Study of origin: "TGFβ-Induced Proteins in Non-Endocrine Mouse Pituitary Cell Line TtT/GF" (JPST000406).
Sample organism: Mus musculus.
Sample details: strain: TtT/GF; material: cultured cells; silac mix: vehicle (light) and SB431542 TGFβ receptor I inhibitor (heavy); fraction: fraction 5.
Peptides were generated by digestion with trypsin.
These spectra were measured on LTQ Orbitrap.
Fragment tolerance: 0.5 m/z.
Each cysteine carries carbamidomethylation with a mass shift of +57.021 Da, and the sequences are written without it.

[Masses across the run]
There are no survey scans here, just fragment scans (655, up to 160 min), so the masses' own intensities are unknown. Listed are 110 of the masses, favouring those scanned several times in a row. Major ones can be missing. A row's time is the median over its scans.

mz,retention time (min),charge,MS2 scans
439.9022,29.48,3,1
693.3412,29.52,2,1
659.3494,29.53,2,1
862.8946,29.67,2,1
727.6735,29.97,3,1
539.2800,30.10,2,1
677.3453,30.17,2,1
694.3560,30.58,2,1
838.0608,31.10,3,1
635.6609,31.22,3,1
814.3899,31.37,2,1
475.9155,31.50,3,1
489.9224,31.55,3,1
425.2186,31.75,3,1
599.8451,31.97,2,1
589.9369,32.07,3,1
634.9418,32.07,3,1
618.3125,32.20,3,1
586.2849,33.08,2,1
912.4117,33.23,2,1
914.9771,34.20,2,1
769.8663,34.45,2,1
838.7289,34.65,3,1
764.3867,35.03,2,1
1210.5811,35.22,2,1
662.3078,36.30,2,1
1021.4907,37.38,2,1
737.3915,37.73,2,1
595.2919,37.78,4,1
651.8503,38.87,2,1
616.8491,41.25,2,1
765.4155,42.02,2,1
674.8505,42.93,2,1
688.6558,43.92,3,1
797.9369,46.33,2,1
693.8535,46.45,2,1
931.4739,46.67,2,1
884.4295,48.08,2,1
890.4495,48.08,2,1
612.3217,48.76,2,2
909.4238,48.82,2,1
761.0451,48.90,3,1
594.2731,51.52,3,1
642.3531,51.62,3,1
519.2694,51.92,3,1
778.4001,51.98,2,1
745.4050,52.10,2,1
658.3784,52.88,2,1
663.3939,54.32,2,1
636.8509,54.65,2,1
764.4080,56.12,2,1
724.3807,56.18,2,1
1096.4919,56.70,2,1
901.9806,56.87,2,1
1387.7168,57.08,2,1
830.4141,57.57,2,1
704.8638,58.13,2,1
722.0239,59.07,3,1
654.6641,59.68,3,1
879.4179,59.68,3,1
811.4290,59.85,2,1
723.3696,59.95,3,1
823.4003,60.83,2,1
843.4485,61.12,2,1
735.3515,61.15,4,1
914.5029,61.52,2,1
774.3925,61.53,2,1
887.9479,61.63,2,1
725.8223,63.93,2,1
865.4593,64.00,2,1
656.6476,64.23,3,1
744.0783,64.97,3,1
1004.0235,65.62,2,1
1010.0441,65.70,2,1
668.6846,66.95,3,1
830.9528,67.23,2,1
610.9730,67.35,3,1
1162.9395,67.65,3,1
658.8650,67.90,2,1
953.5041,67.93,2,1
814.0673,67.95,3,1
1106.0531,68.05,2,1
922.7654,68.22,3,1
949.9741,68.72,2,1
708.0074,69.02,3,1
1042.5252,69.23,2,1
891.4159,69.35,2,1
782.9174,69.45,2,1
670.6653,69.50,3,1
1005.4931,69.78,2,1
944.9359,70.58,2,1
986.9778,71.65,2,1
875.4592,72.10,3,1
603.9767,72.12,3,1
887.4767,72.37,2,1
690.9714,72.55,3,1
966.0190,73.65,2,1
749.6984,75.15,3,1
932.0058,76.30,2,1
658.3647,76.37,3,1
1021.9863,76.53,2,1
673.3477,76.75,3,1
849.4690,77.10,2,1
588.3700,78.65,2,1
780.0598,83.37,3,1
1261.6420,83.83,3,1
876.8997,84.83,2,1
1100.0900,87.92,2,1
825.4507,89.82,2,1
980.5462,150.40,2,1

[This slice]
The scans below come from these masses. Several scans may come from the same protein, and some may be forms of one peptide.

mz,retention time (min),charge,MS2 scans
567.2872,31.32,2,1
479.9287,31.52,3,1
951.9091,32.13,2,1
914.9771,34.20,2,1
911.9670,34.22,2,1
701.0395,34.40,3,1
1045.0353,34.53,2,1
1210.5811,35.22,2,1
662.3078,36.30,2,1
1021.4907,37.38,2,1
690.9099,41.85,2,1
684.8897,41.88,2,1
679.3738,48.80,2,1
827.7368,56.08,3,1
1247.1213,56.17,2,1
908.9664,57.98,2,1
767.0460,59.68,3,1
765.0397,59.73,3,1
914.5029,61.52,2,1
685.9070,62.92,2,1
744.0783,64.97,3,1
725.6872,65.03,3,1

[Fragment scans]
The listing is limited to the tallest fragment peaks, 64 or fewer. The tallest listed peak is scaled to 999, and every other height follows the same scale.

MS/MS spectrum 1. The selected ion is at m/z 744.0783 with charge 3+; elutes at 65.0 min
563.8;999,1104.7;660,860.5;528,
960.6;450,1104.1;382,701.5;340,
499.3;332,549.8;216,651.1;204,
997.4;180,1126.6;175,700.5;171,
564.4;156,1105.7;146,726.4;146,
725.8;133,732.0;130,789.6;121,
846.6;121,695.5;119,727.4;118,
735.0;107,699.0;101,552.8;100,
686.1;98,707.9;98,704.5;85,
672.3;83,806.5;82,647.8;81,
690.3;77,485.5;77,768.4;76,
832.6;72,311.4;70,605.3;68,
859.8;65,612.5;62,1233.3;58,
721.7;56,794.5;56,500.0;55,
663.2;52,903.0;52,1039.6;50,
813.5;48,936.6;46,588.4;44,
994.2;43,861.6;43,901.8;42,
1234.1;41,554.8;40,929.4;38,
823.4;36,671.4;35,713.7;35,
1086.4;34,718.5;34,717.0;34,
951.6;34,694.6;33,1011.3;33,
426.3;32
Ranking: {"R(+6)LEAELAAHEPAIQGVLDTGK(+6)": "99%"}
From: Spectrin alpha chain, non-erythrocytic 1 (Sptan1, P16546)
Assigned peaks: {"y3": 311.4, "y4": 426.3, "b9^2+": 499.3, "y11^2+": 552.8, "b10^2+": 563.8, "b5-17": 588.4, "b5": 605.3, "b11^2+": 612.5, "b12^2+": 647.8, "y13^2+": 686.1, "y7": 695.5, "b6-18": 700.5, "b6-17": 701.5, "b13^2+": 704.5, "b6": 718.5, "b14^2+": 768.4, "b7": 789.6, "y8-17": 806.5, "y16^2+": 813.5, "y8": 823.4, "b16^2+": 846.6, "b8": 860.5, "b8 isotope": 861.6, "b17^2+": 903.0, "y9": 936.6, "b18^2+": 960.6, "b9": 997.4, "b19^2+": 1011.3, "b20^2+": 1039.6, "y11": 1104.7, "y11 isotope": 1105.7, "b10": 1126.6}

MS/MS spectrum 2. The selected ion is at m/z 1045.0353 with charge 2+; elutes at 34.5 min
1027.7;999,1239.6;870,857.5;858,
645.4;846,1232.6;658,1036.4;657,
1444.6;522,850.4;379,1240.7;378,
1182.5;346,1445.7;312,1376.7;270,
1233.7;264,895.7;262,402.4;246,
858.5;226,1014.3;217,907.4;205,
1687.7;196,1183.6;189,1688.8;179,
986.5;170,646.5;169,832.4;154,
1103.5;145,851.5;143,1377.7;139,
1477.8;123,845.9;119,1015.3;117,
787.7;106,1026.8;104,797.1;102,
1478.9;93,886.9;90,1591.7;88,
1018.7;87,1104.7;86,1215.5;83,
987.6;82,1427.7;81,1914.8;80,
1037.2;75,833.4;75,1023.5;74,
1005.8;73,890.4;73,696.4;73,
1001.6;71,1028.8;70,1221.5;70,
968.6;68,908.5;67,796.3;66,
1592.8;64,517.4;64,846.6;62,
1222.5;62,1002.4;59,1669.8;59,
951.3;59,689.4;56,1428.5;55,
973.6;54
Ranking: {"LGEVVNTHGPVEPDKDNIR": "99%"}
From: Glycylpeptide N-tetradecanoyltransferase 1 (Nmt1, O70310)
Assigned peaks: {"y3": 402.4, "y4": 517.4, "y5": 645.4, "y5 isotope": 646.5, "b7-17": 696.4, "y14^2+": 796.3, "b8-18": 832.4, "y15^2+": 845.9, "b8": 850.4, "b8 isotope": 851.5, "y7": 857.5, "y7 isotope": 858.5, "b9-17": 890.4, "y16^2+": 895.7, "b9": 907.4, "b9 isotope": 908.5, "y8-18": 968.6, "y8": 986.5, "y8 isotope": 987.6, "parent-18^2+": 1036.4, "b11": 1103.5, "b11 isotope": 1104.7, "y10": 1182.5, "y10 isotope": 1183.6, "b12-17": 1215.5, "y11-18": 1221.5, "y11-18 isotope": 1222.5, "b12": 1232.6, "b12 isotope": 1233.7, "y11": 1239.6, "y11 isotope": 1240.7, "y12": 1376.7, "y12 isotope": 1377.7, "b14-17": 1427.7, "b14-17 isotope": 1428.5, "b14": 1444.6, "b14 isotope": 1445.7, "y13": 1477.8, "y13 isotope": 1478.9, "y14": 1591.7, "y14 isotope": 1592.8, "b16-18": 1669.8, "b16": 1687.7, "b16 isotope": 1688.8, "b18": 1914.8}

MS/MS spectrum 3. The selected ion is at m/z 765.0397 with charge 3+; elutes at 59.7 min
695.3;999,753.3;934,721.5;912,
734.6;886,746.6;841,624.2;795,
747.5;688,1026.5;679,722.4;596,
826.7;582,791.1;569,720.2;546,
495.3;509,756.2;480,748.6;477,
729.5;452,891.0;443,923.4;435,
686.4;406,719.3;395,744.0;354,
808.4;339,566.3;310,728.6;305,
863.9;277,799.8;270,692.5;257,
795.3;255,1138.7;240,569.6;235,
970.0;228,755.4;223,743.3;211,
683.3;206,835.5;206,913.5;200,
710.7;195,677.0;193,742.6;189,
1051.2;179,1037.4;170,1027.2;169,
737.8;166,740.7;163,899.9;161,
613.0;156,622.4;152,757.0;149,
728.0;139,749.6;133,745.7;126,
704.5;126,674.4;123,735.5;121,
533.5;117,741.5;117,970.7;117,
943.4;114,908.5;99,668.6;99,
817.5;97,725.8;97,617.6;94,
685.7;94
Ranking: {"QLIIVHGPPEASQDLAECCR": "99%"}
From: Cleavage and polyadenylation specificity factor subunit 2 (Cpsf2, O35218)
Assigned peaks: {"y3": 495.3, "y4": 624.2, "y5": 695.3, "b6": 704.5, "y14^2+": 795.3, "y6": 808.4, "b16^2+": 835.5, "y15^2+": 863.9, "y16^2+": 913.5, "y7": 923.4, "y17^2+": 970.0, "y18^2+": 1026.5, "b19-18^2+": 1051.2}

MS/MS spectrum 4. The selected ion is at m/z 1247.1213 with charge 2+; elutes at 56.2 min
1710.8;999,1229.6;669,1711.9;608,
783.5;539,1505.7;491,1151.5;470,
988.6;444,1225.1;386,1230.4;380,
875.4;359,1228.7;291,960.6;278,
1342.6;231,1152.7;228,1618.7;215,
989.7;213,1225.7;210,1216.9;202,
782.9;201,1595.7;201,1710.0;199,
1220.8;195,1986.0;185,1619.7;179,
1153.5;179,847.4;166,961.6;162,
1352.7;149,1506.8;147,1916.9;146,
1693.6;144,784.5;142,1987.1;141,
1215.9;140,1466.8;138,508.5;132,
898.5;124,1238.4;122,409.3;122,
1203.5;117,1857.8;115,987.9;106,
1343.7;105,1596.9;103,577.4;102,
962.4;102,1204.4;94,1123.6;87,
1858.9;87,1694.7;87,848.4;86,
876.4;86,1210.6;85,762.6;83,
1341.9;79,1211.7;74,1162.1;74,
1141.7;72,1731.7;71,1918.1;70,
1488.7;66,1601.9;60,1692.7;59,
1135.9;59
Ranking: {"TSR(+6)PENAIIYSNNEDFQVGQAK(+6)": "99%"}
From: Transketolase (Tkt, P40142)
Assigned peaks: {"y4": 409.3, "y5": 508.5, "b5": 577.4, "b7": 762.6, "y7": 783.5, "y7 isotope": 784.5, "a8": 847.4, "b8": 875.4, "b8 isotope": 876.4, "y8": 898.5, "a9": 960.6, "b9": 988.6, "b9 isotope": 989.7, "a10": 1123.6, "b20^2+": 1135.9, "y10": 1141.7, "b10": 1151.5, "b10 isotope": 1152.7, "b21-18^2+": 1162.1, "a11": 1210.6, "parent-18^2+": 1238.4, "y12": 1342.6, "y12 isotope": 1343.7, "b12": 1352.7, "b13": 1466.8, "y13-17": 1488.7, "y13": 1505.7, "y13 isotope": 1506.8, "b14": 1595.7, "y14-17": 1601.9, "y14": 1618.7, "y14 isotope": 1619.7, "b15-18": 1692.7, "b15-17": 1693.6, "b15-17 isotope": 1694.7, "b15": 1710.8, "b15 isotope": 1711.9, "y15": 1731.7, "b16": 1857.8, "b16 isotope": 1858.9, "y17": 1916.9, "y17 isotope": 1918.1, "b17": 1986.0, "b17 isotope": 1987.1}

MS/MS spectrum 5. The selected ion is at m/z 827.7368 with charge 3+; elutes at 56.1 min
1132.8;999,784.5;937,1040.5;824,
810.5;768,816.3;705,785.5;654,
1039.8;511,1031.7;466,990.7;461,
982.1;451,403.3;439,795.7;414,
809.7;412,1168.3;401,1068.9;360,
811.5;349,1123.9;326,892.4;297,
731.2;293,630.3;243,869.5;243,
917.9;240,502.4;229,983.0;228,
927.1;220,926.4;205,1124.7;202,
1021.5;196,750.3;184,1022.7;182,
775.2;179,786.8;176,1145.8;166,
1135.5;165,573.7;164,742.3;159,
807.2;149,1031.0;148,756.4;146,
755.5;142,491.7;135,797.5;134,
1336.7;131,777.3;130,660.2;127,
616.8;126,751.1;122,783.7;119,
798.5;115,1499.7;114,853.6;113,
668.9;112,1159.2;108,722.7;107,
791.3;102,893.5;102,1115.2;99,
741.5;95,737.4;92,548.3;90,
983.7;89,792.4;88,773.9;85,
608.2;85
Ranking: {"TSRPENAIIYSNNEDFQVGQAK": "99%"}
From: Transketolase (Tkt, P40142)
Assigned peaks: {"y4": 403.3, "y5": 502.4, "b10^2+": 573.7, "y6": 630.3, "y12^2+": 668.9, "b13^2+": 731.2, "y13^2+": 750.3, "b7": 756.4, "y7": 777.3, "b14^2+": 795.7, "y14^2+": 807.2, "b8": 869.5, "y8": 892.4, "y8 isotope": 893.5, "b16^2+": 926.4, "b17^2+": 990.7, "y9": 1021.5, "b18-18^2+": 1031.0, "b18^2+": 1040.5, "b19^2+ or y19^2+": 1068.9, "b20-18^2+": 1123.9, "b20^2+": 1132.8, "y10": 1135.5, "b10": 1145.8, "b21-18^2+": 1159.2, "b21^2+": 1168.3, "y12": 1336.7, "y13": 1499.7}

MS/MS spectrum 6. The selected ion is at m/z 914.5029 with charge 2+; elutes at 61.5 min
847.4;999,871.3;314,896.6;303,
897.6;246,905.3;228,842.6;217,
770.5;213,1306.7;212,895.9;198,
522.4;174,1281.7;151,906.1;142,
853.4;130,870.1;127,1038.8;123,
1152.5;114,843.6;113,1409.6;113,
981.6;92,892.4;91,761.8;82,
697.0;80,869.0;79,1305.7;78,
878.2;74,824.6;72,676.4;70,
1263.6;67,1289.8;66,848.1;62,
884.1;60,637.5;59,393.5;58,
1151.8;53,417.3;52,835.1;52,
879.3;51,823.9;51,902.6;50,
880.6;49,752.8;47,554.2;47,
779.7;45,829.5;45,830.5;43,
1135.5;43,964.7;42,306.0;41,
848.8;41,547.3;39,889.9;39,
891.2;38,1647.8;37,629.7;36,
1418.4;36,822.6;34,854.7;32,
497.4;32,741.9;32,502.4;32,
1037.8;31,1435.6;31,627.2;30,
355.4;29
Ranking: {"AAYLQENGK(+6)PLDEVLR(+6)": "99%"}
From: Annexin A1 (Anxa1, P10107)
Assigned peaks: {"b3": 306.0, "y3": 393.5, "y4": 522.4, "b5": 547.3, "y5": 637.5, "b6": 676.4, "y13^2+": 761.8, "b8 or y7": 847.4, "y15-18^2+": 870.1, "parent-18^2+": 905.3, "y8 or b9": 981.6, "y9": 1038.8, "y10": 1152.5, "y11-18": 1263.6, "y11": 1281.7, "b12-17": 1289.8, "b12": 1306.7, "y12": 1409.6, "b13": 1435.6, "b15": 1647.8}

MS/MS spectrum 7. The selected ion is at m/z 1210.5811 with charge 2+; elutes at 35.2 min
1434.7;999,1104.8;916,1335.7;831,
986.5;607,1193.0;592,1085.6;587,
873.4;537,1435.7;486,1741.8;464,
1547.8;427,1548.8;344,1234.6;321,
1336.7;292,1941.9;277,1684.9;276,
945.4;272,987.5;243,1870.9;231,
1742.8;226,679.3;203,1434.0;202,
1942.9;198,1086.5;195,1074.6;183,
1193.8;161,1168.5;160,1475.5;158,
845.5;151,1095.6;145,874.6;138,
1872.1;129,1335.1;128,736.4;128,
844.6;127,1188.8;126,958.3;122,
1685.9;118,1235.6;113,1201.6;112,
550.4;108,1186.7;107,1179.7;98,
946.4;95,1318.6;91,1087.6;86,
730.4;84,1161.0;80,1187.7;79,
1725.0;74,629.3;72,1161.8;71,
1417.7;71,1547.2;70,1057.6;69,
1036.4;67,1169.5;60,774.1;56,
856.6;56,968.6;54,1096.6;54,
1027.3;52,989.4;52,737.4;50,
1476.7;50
Ranking: {"VLHEAEGHIVTCETNTGEVYR(+6)": "99%"}
From: Small nuclear ribonucleoprotein Sm D3 (Snrpd3, P62320)
Assigned peaks: {"b5": 550.4, "y5": 629.3, "b6": 679.3, "y6": 730.4, "b7": 736.4, "b7 isotope": 737.4, "y7": 844.6, "a8": 845.5, "b8": 873.4, "b8 isotope": 874.6, "y8": 945.4, "y8 isotope": 946.4, "b9-18": 968.6, "b9": 986.5, "b9 isotope": 987.5, "b18^2+": 989.4, "y9": 1074.6, "b10": 1085.6, "b10 isotope": 1086.5, "y19-18^2+": 1095.6, "y19^2+": 1104.8, "y20^2+": 1161.0, "b11": 1186.7, "b11 isotope": 1187.7, "parent-18^2+": 1201.6, "y10": 1234.6, "y10 isotope": 1235.6, "y11-17 or a12": 1318.6, "y11": 1335.7, "y11 isotope": 1336.7, "y12-17": 1417.7, "y12": 1434.7, "y12 isotope": 1435.7, "y13": 1547.8, "y13 isotope": 1548.8, "y14": 1684.9, "y14 isotope": 1685.9, "y15": 1741.8, "y15 isotope": 1742.8, "y16": 1870.9, "y17": 1941.9, "y17 isotope": 1942.9}

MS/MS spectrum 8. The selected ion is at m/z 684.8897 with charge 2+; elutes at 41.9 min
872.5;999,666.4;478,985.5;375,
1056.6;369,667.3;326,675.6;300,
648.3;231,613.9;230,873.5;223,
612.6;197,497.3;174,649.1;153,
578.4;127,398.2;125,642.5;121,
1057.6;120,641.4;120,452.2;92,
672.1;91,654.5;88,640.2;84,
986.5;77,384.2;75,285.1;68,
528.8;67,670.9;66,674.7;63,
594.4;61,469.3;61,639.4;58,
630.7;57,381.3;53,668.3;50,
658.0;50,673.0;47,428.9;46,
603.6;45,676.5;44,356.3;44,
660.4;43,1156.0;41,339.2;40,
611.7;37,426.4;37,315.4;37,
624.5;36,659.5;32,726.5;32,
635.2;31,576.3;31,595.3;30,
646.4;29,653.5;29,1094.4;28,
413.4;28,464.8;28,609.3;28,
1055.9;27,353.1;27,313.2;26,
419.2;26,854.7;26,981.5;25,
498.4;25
Ranking: {"AAAVALPEEELKK": "99%"}
From: Rab3 GTPase-activating protein catalytic subunit (Rab3gap1, Q80UJ7)
Assigned peaks: {"a4": 285.1, "b4": 313.2, "a5": 356.3, "b5": 384.2, "a6": 469.3, "b6": 497.3, "b6 isotope": 498.4, "y9^2+": 528.8, "b7-18": 576.3, "y10^2+": 578.4, "b7": 594.4, "b7 isotope": 595.3, "y11^2+": 613.9, "y5": 646.4, "parent-18^2+": 675.6, "y7": 872.5, "y7 isotope": 873.5, "b10": 981.5, "y8": 985.5, "y8 isotope": 986.5, "y9": 1056.6, "y9 isotope": 1057.6}

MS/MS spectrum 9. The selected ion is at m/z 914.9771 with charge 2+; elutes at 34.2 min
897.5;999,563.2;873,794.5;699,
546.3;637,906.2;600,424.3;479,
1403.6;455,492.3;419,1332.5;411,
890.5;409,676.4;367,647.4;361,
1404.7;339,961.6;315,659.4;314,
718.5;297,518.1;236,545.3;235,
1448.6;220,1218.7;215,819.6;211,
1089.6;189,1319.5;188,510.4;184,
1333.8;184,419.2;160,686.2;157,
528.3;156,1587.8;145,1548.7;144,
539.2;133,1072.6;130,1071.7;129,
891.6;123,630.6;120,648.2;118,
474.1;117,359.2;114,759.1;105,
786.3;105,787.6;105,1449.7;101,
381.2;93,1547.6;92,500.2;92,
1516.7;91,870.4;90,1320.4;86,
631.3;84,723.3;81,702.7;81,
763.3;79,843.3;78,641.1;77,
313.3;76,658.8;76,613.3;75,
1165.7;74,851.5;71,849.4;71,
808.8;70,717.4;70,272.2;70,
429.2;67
Ranking: {"LQALANEQAATAHEVEK(+6)": "99%"}
From: a variant or close relative of Kinectin (Ktn1, Q61595)
Assigned peaks: {"b3": 313.3, "y3": 381.2, "y4": 510.4, "y10^2+": 545.3, "y5": 647.4, "y13^2+": 702.7, "y6": 718.5, "b7-17": 723.3, "y14^2+": 759.1, "y15^2+": 794.5, "y7": 819.6, "y16-18^2+": 849.4, "b8-17": 851.5, "y8": 890.5, "y8 isotope": 891.6, "parent-18^2+": 906.2, "y9": 961.6, "y10-18": 1071.7, "y10-17": 1072.6, "y10": 1089.6, "b12-17": 1165.7, "y11": 1218.7, "y12": 1332.5, "y13": 1403.6, "y13 isotope": 1404.7, "b14": 1448.6, "b14 isotope": 1449.7, "y14": 1516.7, "b15": 1547.6, "y15": 1587.8}

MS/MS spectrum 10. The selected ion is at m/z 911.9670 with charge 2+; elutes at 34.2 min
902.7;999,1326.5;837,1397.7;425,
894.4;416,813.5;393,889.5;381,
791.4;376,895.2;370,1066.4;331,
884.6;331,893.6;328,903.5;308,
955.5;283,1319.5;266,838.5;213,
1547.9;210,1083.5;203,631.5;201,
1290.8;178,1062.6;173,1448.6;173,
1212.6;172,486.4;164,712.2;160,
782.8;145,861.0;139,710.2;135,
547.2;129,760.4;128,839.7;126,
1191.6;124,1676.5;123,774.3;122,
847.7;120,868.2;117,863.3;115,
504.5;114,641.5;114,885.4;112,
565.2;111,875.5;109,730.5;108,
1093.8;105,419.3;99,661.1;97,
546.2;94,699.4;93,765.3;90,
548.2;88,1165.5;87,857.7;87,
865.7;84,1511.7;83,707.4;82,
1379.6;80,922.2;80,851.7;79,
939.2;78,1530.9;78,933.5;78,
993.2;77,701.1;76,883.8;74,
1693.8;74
Compared with scan 9, the neutral mass is about 6.02 Da lighter. The peaks in common include that scan's b14 and b15. Moved by the same mass: that scan's y4 to 504.5, y5 to 641.5, y6 to 712.2, y7 to 813.5, y8 to 884.6.
Ranking: {"LQALANEQAATAHEVEK": "99%"}
From: a variant or close relative of Kinectin (Ktn1, Q61595)
Assigned peaks: {"y4": 504.5, "y5": 641.5, "y13^2+": 699.4, "y6": 712.2, "y15^2+": 791.4, "y7": 813.5, "y8": 884.6, "y8 isotope": 885.4, "parent-18^2+": 902.7, "b9-17": 922.2, "b9": 939.2, "y9": 955.5, "y10": 1083.5, "b12-17": 1165.5, "y11": 1212.6, "y12": 1326.5, "y13-18": 1379.6, "y13": 1397.7, "b14": 1448.6, "b15-17": 1530.9, "b15": 1547.9}

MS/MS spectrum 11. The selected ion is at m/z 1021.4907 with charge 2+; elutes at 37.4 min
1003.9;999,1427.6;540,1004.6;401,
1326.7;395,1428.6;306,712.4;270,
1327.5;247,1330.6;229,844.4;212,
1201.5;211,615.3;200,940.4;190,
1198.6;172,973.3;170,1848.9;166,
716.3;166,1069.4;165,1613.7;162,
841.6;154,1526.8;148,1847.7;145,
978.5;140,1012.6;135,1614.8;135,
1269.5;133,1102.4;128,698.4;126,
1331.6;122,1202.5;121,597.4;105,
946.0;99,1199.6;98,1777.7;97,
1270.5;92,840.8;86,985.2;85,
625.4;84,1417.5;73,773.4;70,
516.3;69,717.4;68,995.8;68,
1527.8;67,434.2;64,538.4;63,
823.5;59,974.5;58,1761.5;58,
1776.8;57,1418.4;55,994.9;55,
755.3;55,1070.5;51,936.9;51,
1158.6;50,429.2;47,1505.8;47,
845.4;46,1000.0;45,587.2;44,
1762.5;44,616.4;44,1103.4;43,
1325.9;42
Ranking: {"GHAYSVTGAEEVESSGSLQK(+6)": "99%"}
From: Calpain-2 catalytic subunit (Capn2, O08529)
Assigned peaks: {"b4": 429.2, "b5": 516.3, "y5": 538.4, "a6": 587.2, "b6-18": 597.4, "b6": 615.3, "b6 isotope": 616.4, "y6": 625.4, "b7-18": 698.4, "y7": 712.4, "b7": 716.3, "b7 isotope": 717.4, "b8-18": 755.3, "b8": 773.4, "y8-18": 823.5, "y8": 841.6, "b9": 844.4, "b9 isotope": 845.4, "y9": 940.4, "b10": 973.3, "parent-18^2+": 1012.6, "y10": 1069.4, "y10 isotope": 1070.5, "b11": 1102.4, "b11 isotope": 1103.4, "y11": 1198.6, "y11 isotope": 1199.6, "b12": 1201.5, "b12 isotope": 1202.5, "y12": 1269.5, "y12 isotope": 1270.5, "y13": 1326.7, "y13 isotope": 1327.5, "b13": 1330.6, "b13 isotope": 1331.6, "b14": 1417.5, "b14 isotope": 1418.4, "y14": 1427.6, "y14 isotope": 1428.6, "y15": 1526.8, "y15 isotope": 1527.8, "y16": 1613.7, "y16 isotope": 1614.8, "y17": 1776.8, "y18": 1847.7, "y18 isotope": 1848.9}

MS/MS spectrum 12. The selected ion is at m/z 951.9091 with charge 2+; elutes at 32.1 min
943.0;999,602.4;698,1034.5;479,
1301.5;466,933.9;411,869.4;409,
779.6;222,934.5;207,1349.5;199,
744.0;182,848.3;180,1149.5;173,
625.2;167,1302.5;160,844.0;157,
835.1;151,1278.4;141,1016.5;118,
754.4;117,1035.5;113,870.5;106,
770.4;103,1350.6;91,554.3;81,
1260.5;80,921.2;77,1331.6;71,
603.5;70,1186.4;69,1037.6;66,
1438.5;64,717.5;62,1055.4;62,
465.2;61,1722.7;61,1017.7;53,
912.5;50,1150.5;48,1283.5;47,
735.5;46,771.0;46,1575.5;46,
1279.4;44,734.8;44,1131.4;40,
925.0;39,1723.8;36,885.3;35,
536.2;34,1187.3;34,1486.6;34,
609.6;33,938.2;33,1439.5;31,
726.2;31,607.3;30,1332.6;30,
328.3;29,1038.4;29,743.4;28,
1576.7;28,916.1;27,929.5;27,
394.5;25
Ranking: {"SEEAHAEDSVMDHHFR(+6)": "99%"}
From: SERPINE1 mRNA-binding protein 1 (Serbp1, Q9CY58)
Assigned peaks: {"y2": 328.3, "y3": 465.2, "b5-18": 536.2, "b5": 554.3, "y4": 602.4, "y4 isotope": 603.5, "b6-18": 607.3, "b6": 625.2, "y5": 717.5, "a7": 726.2, "y12-18^2+": 734.8, "y12^2+": 744.0, "b7": 754.4, "y13-18^2+": 770.4, "y13^2+": 779.6, "y14-18^2+": 835.1, "y14^2+": 844.0, "y6": 848.3, "b8": 869.4, "b8 isotope": 870.5, "y7-18": 929.5, "parent-18^2+": 943.0, "y8-18": 1016.5, "y8-18 isotope": 1017.7, "y8": 1034.5, "y8 isotope": 1035.5, "b10": 1055.4, "y9-18": 1131.4, "y9": 1149.5, "y9 isotope": 1150.5, "b11": 1186.4, "b11 isotope": 1187.3, "y10-18": 1260.5, "y10": 1278.4, "y10 isotope": 1279.4, "b12-18": 1283.5, "b12": 1301.5, "b12 isotope": 1302.5, "y11-18": 1331.6, "y11": 1349.5, "y11 isotope": 1350.6, "b13": 1438.5, "b13 isotope": 1439.5, "y12": 1486.6, "b14": 1575.5, "b15": 1722.7, "b15 isotope": 1723.8}

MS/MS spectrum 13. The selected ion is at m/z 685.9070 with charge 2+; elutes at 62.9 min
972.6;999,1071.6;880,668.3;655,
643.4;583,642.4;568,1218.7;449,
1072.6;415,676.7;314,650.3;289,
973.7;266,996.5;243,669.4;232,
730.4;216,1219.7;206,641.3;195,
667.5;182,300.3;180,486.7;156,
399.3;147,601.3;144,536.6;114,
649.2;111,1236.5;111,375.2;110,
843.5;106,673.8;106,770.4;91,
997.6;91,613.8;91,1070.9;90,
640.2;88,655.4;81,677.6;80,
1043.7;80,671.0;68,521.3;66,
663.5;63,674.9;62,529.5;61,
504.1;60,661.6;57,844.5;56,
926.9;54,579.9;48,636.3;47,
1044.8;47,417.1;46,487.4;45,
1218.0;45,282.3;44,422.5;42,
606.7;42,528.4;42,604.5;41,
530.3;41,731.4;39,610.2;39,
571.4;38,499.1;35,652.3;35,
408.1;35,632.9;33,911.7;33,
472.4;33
Ranking: {"VLR(+6)PEELEVFK(+6)": "99%"}
From: Bifunctional methylenetetrahydrofolate dehydrogenase/cyclohydrolase, mitochondrial (Mthfd2, P18155)
Assigned peaks: {"y2-18": 282.3, "y2": 300.3, "b3": 375.2, "y3": 399.3, "b4": 472.4, "y4": 528.4, "b9^2+": 536.6, "y9^2+": 579.9, "b5": 601.3, "y10^2+": 636.3, "y5": 641.3, "parent-18^2+": 676.7, "b6": 730.4, "b6 isotope": 731.4, "y6": 770.4, "b7": 843.5, "b7 isotope": 844.5, "b8": 972.6, "b8 isotope": 973.7, "y8": 996.5, "y8 isotope": 997.6, "a9": 1043.7, "b9": 1071.6, "b9 isotope": 1072.6, "b10": 1218.7, "b10 isotope": 1219.7}

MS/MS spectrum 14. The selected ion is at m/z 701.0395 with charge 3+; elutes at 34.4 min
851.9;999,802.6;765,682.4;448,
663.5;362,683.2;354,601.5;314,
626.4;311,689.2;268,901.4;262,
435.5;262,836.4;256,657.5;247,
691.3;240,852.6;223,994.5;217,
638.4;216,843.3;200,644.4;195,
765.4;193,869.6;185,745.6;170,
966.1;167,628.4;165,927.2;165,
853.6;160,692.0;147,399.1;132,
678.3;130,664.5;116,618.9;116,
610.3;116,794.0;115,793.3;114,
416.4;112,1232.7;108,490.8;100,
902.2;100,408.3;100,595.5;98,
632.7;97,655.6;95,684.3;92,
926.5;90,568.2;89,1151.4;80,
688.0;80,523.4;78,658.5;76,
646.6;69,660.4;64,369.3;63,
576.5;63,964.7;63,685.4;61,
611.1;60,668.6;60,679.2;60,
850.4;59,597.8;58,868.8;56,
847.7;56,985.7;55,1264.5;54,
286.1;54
Compared with scan 2, this peptide measures about 12.04 Da heavier. Shared peaks include that scan's b8 and b12. Shifted by that mass, divided by the ion's charge: that scan's y5 to 657.5, y7 to 869.6, y14^2+ to 802.6, y15^2+ to 851.9, y16^2+ to 901.4.
Ranking: {"LGEVVNTHGPVEPDK(+6)DNIR(+6)": "99%"}
From: Glycylpeptide N-tetradecanoyltransferase 1 (Nmt1, O70310)
Assigned peaks: {"b4": 399.1, "y3": 408.3, "y7^2+": 435.5, "y4": 523.4, "y10^2+": 597.8, "y16^3+": 601.5, "y11^2+": 626.4, "y17^3+": 644.4, "y5": 657.5, "y5 isotope": 658.5, "y18^3+": 663.5, "y13^2+": 745.6, "y14^2+": 802.6, "b16^2+": 847.7, "b8": 850.4, "y15^2+": 851.9, "y7": 869.6, "y16^2+": 901.4, "y17^2+": 966.1, "y18-18^2+": 985.7, "y18^2+": 994.5, "b12": 1232.7}

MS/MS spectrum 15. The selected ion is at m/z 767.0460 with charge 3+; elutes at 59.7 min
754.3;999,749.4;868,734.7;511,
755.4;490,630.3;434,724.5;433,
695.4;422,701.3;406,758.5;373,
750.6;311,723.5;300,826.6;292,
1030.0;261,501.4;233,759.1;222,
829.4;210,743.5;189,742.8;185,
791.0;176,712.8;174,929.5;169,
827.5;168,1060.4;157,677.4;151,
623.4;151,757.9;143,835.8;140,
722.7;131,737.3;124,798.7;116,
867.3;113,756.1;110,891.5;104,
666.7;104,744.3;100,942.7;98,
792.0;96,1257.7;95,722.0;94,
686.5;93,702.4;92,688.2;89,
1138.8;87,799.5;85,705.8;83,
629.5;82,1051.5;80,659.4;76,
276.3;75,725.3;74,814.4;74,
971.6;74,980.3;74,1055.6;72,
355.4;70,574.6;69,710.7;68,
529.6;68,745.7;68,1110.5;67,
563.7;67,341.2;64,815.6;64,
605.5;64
Compared with scan 3, this peptide measures about 6.02 Da heavier. Shared peaks include that scan's b16^2+. Moved by the same mass: that scan's y3 to 501.4, y4 to 630.3, y5 to 701.3, y6 to 814.4, y7 to 929.5.
Ranking: {"QLIIVHGPPEASQDLAECCR(+6)": "99%"}
From: Cleavage and polyadenylation specificity factor subunit 2 (Cpsf2, O35218)
Assigned peaks: {"y2": 341.2, "b3": 355.4, "y3": 501.4, "y8^2+": 529.6, "y4": 630.3, "y5": 701.3, "y5 isotope": 702.4, "y19^3+": 724.5, "b14-18^2+": 734.7, "b14^2+ or b7-18": 743.5, "b15-18^2+": 791.0, "y14^2+": 798.7, "y6": 814.4, "b16-18^2+": 826.6, "b16^2+": 835.8, "y15^2+": 867.3, "y7": 929.5, "b18^2+": 980.3, "y18^2+": 1030.0, "b19^2+": 1060.4}

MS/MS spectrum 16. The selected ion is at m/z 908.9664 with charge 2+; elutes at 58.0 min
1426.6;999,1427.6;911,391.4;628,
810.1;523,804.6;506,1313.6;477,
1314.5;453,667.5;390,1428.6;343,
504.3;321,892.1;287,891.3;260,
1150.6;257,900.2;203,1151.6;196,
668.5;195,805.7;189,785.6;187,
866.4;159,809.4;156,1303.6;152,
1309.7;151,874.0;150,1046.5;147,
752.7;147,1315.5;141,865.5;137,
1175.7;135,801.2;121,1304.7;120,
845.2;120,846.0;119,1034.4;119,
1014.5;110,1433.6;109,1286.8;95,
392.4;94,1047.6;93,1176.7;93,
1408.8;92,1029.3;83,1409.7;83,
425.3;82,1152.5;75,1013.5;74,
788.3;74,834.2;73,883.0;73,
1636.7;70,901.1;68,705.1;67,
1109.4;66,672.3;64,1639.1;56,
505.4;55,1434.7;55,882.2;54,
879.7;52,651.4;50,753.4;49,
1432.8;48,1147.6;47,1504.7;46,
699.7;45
Ranking: {"AGGGAAEQEELHYIPIR(+6)": "99%"}
From: Serine/threonine-protein kinase Nek9 (Nek9, Q8K1R7)
Assigned peaks: {"y3": 391.4, "y3 isotope": 392.4, "y4": 504.3, "y4 isotope": 505.4, "y5": 667.5, "y5 isotope": 668.5, "y12^2+": 752.7, "b9-18": 753.4, "y6": 804.6, "y6 isotope": 805.7, "y15^2+": 845.2, "b10-18": 882.2, "b11": 1013.5, "y8": 1046.5, "y8 isotope": 1047.6, "b12": 1150.6, "b12 isotope": 1151.6, "y9": 1175.7, "y9 isotope": 1176.7, "y10-17": 1286.8, "y10": 1303.6, "y10 isotope": 1304.7, "b13": 1313.6, "b13 isotope": 1314.5, "b14": 1426.6, "b14 isotope": 1427.6, "y11": 1432.8, "b16": 1636.7}

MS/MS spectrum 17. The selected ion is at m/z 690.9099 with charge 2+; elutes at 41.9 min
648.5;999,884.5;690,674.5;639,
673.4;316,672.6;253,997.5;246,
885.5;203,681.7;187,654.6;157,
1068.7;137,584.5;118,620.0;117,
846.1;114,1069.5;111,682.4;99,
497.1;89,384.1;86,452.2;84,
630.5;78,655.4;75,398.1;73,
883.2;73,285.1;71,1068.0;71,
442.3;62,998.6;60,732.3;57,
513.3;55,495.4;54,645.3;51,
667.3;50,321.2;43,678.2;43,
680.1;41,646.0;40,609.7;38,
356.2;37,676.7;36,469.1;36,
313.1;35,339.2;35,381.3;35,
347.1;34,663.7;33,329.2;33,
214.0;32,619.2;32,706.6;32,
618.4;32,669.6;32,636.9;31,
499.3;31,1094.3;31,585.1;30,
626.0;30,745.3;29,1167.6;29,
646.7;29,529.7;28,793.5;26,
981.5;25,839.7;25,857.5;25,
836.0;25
Relative to scan 8, this peptide measures about 12.04 Da heavier. Recurring here: that scan's b4, b5, b6 and b10. Moved by the same mass, divided by the ion's charge: scan 8's y7 to 884.5, y8 to 997.5, y9 to 1068.7, y10^2+ to 584.5, y11^2+ to 620.0.
Ranking: {"AAAVALPEEELK(+6)K(+6)": "99%"}
From: Rab3 GTPase-activating protein catalytic subunit (Rab3gap1, Q80UJ7)
Assigned peaks: {"b3": 214.0, "a4": 285.1, "b4": 313.1, "a5": 356.2, "b5": 384.1, "b6": 497.1, "y8^2+": 499.3, "y10^2+": 584.5, "y11^2+": 620.0, "parent-18^2+": 681.7, "y7": 884.5, "y7 isotope": 885.5, "b10": 981.5, "y8": 997.5, "y8 isotope": 998.6, "y9": 1068.7, "y10": 1167.6}

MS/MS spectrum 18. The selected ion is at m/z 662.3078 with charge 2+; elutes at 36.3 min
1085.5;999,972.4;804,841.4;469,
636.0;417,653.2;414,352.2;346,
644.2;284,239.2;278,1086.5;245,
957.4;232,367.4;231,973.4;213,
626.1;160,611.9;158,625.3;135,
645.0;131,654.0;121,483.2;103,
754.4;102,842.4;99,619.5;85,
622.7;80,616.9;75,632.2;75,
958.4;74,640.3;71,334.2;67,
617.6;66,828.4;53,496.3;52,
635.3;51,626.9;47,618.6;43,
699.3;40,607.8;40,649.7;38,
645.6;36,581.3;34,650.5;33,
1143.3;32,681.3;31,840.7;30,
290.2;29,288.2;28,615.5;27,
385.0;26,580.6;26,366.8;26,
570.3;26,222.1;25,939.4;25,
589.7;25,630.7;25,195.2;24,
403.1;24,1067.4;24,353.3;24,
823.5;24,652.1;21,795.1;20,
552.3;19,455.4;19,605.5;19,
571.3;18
Ranking: {"THLMSEEEWR(+6)": "99%"}
From: Cyclin-dependent kinases regulatory subunit 2 (Cks2, P56390)
Assigned peaks: {"b2-17": 222.1, "b2": 239.2, "b3-18": 334.2, "b3": 352.2, "b3 isotope": 353.3, "y2": 367.4, "b4": 483.2, "y3": 496.3, "b5-18": 552.3, "b5": 570.3, "y9^2+": 611.9, "y4": 625.3, "parent-18^2+": 653.2, "b6-18": 681.3, "b6": 699.3, "y5": 754.4, "b7": 828.4, "y6": 841.4, "y6 isotope": 842.4, "b8-18": 939.4, "b8": 957.4, "b8 isotope": 958.4, "y7": 972.4, "y7 isotope": 973.4, "y8": 1085.5, "y8 isotope": 1086.5, "b9": 1143.3}

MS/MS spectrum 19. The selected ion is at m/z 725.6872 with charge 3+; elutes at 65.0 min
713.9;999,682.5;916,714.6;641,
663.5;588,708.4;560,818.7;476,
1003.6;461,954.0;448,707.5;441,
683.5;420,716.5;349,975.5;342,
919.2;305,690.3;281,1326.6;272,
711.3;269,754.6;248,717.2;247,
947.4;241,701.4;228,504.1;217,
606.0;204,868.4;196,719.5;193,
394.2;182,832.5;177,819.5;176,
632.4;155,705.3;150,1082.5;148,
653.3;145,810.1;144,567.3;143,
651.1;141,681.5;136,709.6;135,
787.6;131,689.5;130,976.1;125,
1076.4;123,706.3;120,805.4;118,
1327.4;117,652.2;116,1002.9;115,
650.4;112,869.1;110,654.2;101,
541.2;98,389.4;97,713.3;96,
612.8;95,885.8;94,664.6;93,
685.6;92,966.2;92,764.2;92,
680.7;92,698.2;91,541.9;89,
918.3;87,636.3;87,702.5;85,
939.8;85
Ranking: {"QPLTVEHMYEDISQDHVK(+6)": "99%"}
From: Ubiquitin-like-conjugating enzyme ATG3 (Atg3, Q9CPX6)
Assigned peaks: {"y3": 389.4, "y4": 504.1, "b10-18^2+": 606.0, "y5": 632.4, "b11-18^2+": 663.5, "y6-18": 701.4, "y6-18 isotope": 702.5, "y6": 719.5, "y12^2+": 754.6, "b7": 805.4, "y13^2+": 818.7, "y7": 832.5, "y14^2+": 868.4, "y15^2+": 919.2, "y8": 947.4, "y16^2+": 975.5, "y9": 1076.4}

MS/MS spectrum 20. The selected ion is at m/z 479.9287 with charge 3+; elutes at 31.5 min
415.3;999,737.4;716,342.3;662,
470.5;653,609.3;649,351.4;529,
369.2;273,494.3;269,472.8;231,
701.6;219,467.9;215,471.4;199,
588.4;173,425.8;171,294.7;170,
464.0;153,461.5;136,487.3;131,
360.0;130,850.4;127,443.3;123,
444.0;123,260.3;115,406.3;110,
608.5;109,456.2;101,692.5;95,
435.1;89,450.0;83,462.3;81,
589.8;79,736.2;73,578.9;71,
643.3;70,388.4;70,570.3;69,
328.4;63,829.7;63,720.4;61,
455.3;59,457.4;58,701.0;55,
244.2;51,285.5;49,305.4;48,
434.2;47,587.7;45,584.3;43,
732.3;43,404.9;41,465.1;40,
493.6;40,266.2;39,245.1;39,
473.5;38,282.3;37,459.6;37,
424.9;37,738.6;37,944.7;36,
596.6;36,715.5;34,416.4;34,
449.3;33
Ranking: {"R(+6)PQVTLQDPDEK(+6)": "99%"}
From: NADH-cytochrome b5 reductase 1 (Cyb5r1, Q9DB73)
Assigned peaks: {"b4^2+": 244.2, "b2": 260.3, "y2": 282.3, "b5^2+": 294.7, "b6-18^2+": 342.3, "b6^2+": 351.4, "y6^2+": 369.2, "b7-18^2+": 406.3, "b7^2+": 415.3, "y7^2+": 425.8, "b8-18^2+": 464.0, "b8^2+": 472.8, "b4": 487.3, "y4": 494.3, "b10^2+": 578.9, "b5": 588.4, "y10^2+": 589.8, "y5": 609.3, "b11^2+": 643.3, "y6": 737.4, "y6 isotope": 738.6, "y7": 850.4, "b8": 944.7}

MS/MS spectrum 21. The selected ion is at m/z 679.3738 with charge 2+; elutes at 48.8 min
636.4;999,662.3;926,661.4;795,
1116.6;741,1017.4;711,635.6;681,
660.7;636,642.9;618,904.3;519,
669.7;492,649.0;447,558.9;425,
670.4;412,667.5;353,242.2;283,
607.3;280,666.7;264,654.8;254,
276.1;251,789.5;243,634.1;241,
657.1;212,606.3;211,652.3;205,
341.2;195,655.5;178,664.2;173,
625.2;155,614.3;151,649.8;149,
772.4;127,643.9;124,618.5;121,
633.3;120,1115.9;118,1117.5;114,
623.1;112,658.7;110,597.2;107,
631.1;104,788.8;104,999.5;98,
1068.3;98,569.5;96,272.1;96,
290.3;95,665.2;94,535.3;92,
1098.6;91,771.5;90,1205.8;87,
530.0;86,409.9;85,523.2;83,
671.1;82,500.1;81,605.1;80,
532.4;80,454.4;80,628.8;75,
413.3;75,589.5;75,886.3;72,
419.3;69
Ranking: {"LQVLDQELEHK(+6)": "99%"}
From: TP53-binding protein 1 (Tp53bp1, P70399)
Assigned peaks: {"b2": 242.2, "y2-18": 272.1, "y2": 290.3, "b3": 341.2, "y3": 419.3, "b4": 454.4, "y4": 532.4, "y9^2+": 558.9, "b5": 569.5, "y10^2+": 623.1, "y5": 661.4, "parent-18^2+": 670.4, "y6-17": 772.4, "y6": 789.5, "y7-18": 886.3, "y7": 904.3, "y8-18": 999.5, "y8": 1017.4, "y9-18": 1098.6, "y9": 1116.6, "y9 isotope": 1117.5, "b10": 1205.8}

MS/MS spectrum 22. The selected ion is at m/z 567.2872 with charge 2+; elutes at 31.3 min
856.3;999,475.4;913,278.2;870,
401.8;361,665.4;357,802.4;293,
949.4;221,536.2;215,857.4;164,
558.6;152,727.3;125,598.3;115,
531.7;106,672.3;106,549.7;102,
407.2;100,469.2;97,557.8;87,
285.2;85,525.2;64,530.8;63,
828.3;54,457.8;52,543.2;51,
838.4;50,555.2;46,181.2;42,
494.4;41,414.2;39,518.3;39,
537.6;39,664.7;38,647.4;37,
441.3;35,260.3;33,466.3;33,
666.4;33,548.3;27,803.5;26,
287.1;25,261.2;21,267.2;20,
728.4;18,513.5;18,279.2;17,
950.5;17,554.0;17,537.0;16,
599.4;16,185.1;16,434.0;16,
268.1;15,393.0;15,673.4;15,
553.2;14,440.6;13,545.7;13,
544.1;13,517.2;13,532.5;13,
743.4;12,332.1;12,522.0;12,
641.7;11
Ranking: {"AIFHEEEPR(+6)": "99%"}
From: AP-3 complex subunit delta-1 (Ap3d1, O54774)
Assigned peaks: {"y1": 181.2, "y2": 278.2, "y6^2+": 401.8, "y3": 407.2, "a4": 441.3, "b4": 469.2, "y7^2+": 475.4, "y4-18": 518.3, "y8^2+": 531.7, "y4": 536.2, "y4 isotope": 537.0, "b5": 598.3, "b5 isotope": 599.4, "y5": 665.4, "y5 isotope": 666.4, "b6": 727.3, "b6 isotope": 728.4, "y6": 802.4, "y6 isotope": 803.5, "a7": 828.3, "b7-18": 838.4, "b7": 856.3, "b7 isotope": 857.4, "y7": 949.4, "y7 isotope": 950.5}

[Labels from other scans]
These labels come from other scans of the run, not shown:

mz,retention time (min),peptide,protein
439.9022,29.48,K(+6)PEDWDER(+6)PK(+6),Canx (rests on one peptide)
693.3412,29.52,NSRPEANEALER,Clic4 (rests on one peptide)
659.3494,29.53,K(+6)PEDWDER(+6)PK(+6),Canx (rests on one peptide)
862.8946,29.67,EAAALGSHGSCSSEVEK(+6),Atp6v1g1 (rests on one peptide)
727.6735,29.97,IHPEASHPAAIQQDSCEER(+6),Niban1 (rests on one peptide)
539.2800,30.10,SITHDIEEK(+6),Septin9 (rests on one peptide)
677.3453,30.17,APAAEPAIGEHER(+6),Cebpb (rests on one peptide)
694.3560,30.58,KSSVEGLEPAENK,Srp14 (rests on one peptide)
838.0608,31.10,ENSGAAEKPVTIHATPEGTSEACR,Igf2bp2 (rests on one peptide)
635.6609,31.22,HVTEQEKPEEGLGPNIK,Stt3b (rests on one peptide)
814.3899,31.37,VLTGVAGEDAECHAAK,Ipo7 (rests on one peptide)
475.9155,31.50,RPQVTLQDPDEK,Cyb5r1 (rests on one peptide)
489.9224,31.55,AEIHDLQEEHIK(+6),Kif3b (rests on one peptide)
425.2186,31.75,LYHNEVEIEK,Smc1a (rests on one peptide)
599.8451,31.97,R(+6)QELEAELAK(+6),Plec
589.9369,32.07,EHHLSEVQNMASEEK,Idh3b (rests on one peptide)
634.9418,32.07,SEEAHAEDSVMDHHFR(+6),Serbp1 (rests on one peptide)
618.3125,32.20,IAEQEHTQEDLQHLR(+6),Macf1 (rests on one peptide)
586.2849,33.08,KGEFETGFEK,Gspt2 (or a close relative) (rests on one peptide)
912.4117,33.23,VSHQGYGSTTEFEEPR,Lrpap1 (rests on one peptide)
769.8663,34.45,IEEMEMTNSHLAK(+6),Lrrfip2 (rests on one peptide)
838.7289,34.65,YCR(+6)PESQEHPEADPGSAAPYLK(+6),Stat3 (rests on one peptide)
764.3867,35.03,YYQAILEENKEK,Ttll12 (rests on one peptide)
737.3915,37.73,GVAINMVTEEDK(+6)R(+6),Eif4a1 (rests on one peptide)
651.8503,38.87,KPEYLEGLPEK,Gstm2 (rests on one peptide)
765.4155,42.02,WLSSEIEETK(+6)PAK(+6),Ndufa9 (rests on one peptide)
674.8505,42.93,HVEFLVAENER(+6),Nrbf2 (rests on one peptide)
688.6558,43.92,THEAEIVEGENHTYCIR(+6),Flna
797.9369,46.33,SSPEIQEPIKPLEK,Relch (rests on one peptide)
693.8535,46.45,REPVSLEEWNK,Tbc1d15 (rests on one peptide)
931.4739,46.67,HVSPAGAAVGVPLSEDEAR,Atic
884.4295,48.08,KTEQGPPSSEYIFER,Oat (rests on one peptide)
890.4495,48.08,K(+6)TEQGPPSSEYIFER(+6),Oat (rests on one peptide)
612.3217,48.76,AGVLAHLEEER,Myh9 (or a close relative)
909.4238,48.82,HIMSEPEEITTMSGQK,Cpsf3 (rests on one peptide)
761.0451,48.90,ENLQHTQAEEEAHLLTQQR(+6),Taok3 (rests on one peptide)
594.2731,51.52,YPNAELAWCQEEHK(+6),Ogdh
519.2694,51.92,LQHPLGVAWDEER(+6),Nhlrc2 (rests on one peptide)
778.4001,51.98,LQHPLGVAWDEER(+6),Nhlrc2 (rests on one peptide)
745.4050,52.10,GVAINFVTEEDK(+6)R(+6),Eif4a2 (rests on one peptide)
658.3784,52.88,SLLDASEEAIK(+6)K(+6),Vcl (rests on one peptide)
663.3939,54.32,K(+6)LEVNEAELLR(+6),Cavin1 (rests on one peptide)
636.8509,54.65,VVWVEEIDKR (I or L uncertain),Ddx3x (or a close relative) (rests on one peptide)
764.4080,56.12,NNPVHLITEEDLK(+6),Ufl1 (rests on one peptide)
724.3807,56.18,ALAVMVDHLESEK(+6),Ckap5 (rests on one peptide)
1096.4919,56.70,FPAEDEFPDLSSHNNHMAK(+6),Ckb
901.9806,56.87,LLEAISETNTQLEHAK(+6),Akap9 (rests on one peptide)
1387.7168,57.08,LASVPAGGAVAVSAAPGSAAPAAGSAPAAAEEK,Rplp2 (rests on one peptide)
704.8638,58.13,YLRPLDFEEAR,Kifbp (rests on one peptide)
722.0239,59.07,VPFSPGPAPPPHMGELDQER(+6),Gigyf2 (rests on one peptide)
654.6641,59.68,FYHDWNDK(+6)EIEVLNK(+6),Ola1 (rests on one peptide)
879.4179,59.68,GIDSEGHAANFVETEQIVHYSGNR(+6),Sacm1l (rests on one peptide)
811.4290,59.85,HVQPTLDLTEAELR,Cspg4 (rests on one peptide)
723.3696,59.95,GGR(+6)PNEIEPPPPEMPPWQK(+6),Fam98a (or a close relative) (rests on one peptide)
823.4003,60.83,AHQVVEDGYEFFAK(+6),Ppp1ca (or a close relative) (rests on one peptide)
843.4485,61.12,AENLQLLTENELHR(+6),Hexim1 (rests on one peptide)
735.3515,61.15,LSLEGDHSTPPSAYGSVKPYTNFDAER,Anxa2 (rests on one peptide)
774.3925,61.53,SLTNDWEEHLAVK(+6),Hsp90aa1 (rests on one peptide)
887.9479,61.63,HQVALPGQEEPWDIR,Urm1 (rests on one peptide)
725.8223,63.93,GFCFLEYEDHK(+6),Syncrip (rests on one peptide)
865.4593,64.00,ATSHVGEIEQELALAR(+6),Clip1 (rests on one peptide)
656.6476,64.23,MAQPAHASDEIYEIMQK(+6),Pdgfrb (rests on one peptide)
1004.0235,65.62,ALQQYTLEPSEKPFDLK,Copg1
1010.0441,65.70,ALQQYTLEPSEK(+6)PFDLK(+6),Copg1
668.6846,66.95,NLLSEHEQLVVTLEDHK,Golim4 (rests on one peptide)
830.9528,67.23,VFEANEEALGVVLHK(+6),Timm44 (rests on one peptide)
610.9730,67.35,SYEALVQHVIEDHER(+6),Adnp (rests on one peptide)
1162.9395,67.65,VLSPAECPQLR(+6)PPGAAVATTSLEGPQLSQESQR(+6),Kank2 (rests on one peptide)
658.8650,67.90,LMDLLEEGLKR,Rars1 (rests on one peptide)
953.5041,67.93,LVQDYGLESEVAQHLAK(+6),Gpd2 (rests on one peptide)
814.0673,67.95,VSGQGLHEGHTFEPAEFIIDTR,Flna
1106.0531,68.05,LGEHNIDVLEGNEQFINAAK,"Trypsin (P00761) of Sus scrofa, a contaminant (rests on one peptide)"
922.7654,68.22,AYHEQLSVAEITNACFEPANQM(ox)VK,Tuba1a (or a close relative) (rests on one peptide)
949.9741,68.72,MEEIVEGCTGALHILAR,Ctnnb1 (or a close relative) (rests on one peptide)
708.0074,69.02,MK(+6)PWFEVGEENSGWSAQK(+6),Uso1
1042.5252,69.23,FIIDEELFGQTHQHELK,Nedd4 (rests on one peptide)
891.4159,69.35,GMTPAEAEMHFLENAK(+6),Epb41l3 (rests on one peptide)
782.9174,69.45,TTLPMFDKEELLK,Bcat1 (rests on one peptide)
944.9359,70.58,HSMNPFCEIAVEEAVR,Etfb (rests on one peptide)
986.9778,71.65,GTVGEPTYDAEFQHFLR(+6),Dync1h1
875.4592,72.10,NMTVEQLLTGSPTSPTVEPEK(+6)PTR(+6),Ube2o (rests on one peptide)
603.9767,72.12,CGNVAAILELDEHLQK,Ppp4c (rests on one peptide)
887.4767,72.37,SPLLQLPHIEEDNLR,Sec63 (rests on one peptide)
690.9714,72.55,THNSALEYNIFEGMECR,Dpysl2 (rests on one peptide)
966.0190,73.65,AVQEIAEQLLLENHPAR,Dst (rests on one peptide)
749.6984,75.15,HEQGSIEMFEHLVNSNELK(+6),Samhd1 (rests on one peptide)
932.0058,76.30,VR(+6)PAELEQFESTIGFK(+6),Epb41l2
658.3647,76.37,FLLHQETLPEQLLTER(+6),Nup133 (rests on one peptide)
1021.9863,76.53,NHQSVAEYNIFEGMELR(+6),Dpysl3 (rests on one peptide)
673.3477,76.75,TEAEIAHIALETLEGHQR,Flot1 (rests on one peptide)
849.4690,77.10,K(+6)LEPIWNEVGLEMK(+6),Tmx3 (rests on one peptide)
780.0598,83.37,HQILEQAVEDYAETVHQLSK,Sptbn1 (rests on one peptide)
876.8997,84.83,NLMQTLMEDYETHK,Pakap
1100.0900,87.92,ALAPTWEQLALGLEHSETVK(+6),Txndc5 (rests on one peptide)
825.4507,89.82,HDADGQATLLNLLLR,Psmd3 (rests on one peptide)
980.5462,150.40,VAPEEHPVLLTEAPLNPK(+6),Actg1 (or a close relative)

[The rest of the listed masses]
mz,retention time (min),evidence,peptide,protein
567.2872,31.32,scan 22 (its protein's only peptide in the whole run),AIFHEEEPR(+6),Ap3d1 (rests on one peptide)
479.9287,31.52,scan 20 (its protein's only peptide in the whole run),R(+6)PQVTLQDPDEK(+6),Cyb5r1 (rests on one peptide)
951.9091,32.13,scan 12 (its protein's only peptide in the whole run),SEEAHAEDSVMDHHFR(+6),Serbp1 (rests on one peptide)
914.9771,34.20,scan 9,LQALANEQAATAHEVEK(+6),a variant or close relative of Ktn1
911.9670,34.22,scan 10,LQALANEQAATAHEVEK,a variant or close relative of Ktn1
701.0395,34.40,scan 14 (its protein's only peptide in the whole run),LGEVVNTHGPVEPDK(+6)DNIR(+6),Nmt1 (rests on one peptide)
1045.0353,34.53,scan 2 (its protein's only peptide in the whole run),LGEVVNTHGPVEPDKDNIR,Nmt1 (rests on one peptide)
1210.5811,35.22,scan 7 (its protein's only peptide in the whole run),VLHEAEGHIVTCETNTGEVYR(+6),Snrpd3 (rests on one peptide)
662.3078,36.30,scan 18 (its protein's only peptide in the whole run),THLMSEEEWR(+6),Cks2 (rests on one peptide)
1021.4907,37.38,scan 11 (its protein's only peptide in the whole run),GHAYSVTGAEEVESSGSLQK(+6),Capn2 (rests on one peptide)
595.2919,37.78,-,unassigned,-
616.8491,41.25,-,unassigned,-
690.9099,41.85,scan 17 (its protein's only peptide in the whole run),AAAVALPEEELK(+6)K(+6),Rab3gap1 (rests on one peptide)
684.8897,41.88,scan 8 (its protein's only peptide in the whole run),AAAVALPEEELKK,Rab3gap1 (rests on one peptide)
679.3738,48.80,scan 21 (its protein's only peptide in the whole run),LQVLDQELEHK(+6),Tp53bp1 (rests on one peptide)
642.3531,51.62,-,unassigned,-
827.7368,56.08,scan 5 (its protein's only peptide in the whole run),TSRPENAIIYSNNEDFQVGQAK,Tkt (rests on one peptide)
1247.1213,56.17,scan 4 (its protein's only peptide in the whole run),TSR(+6)PENAIIYSNNEDFQVGQAK(+6),Tkt (rests on one peptide)
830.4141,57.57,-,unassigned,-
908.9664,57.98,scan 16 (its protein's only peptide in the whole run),AGGGAAEQEELHYIPIR(+6),Nek9 (rests on one peptide)
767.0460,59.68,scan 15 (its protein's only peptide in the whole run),QLIIVHGPPEASQDLAECCR(+6),Cpsf2 (rests on one peptide)
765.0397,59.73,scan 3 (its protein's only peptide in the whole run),QLIIVHGPPEASQDLAECCR,Cpsf2 (rests on one peptide)
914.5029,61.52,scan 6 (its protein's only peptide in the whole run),AAYLQENGK(+6)PLDEVLR(+6),Anxa1 (rests on one peptide)
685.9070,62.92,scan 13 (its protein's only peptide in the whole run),VLR(+6)PEELEVFK(+6),Mthfd2 (rests on one peptide)
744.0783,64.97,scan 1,R(+6)LEAELAAHEPAIQGVLDTGK(+6),Sptan1
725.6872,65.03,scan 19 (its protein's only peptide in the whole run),QPLTVEHMYEDISQDHVK(+6),Atg3 (rests on one peptide)
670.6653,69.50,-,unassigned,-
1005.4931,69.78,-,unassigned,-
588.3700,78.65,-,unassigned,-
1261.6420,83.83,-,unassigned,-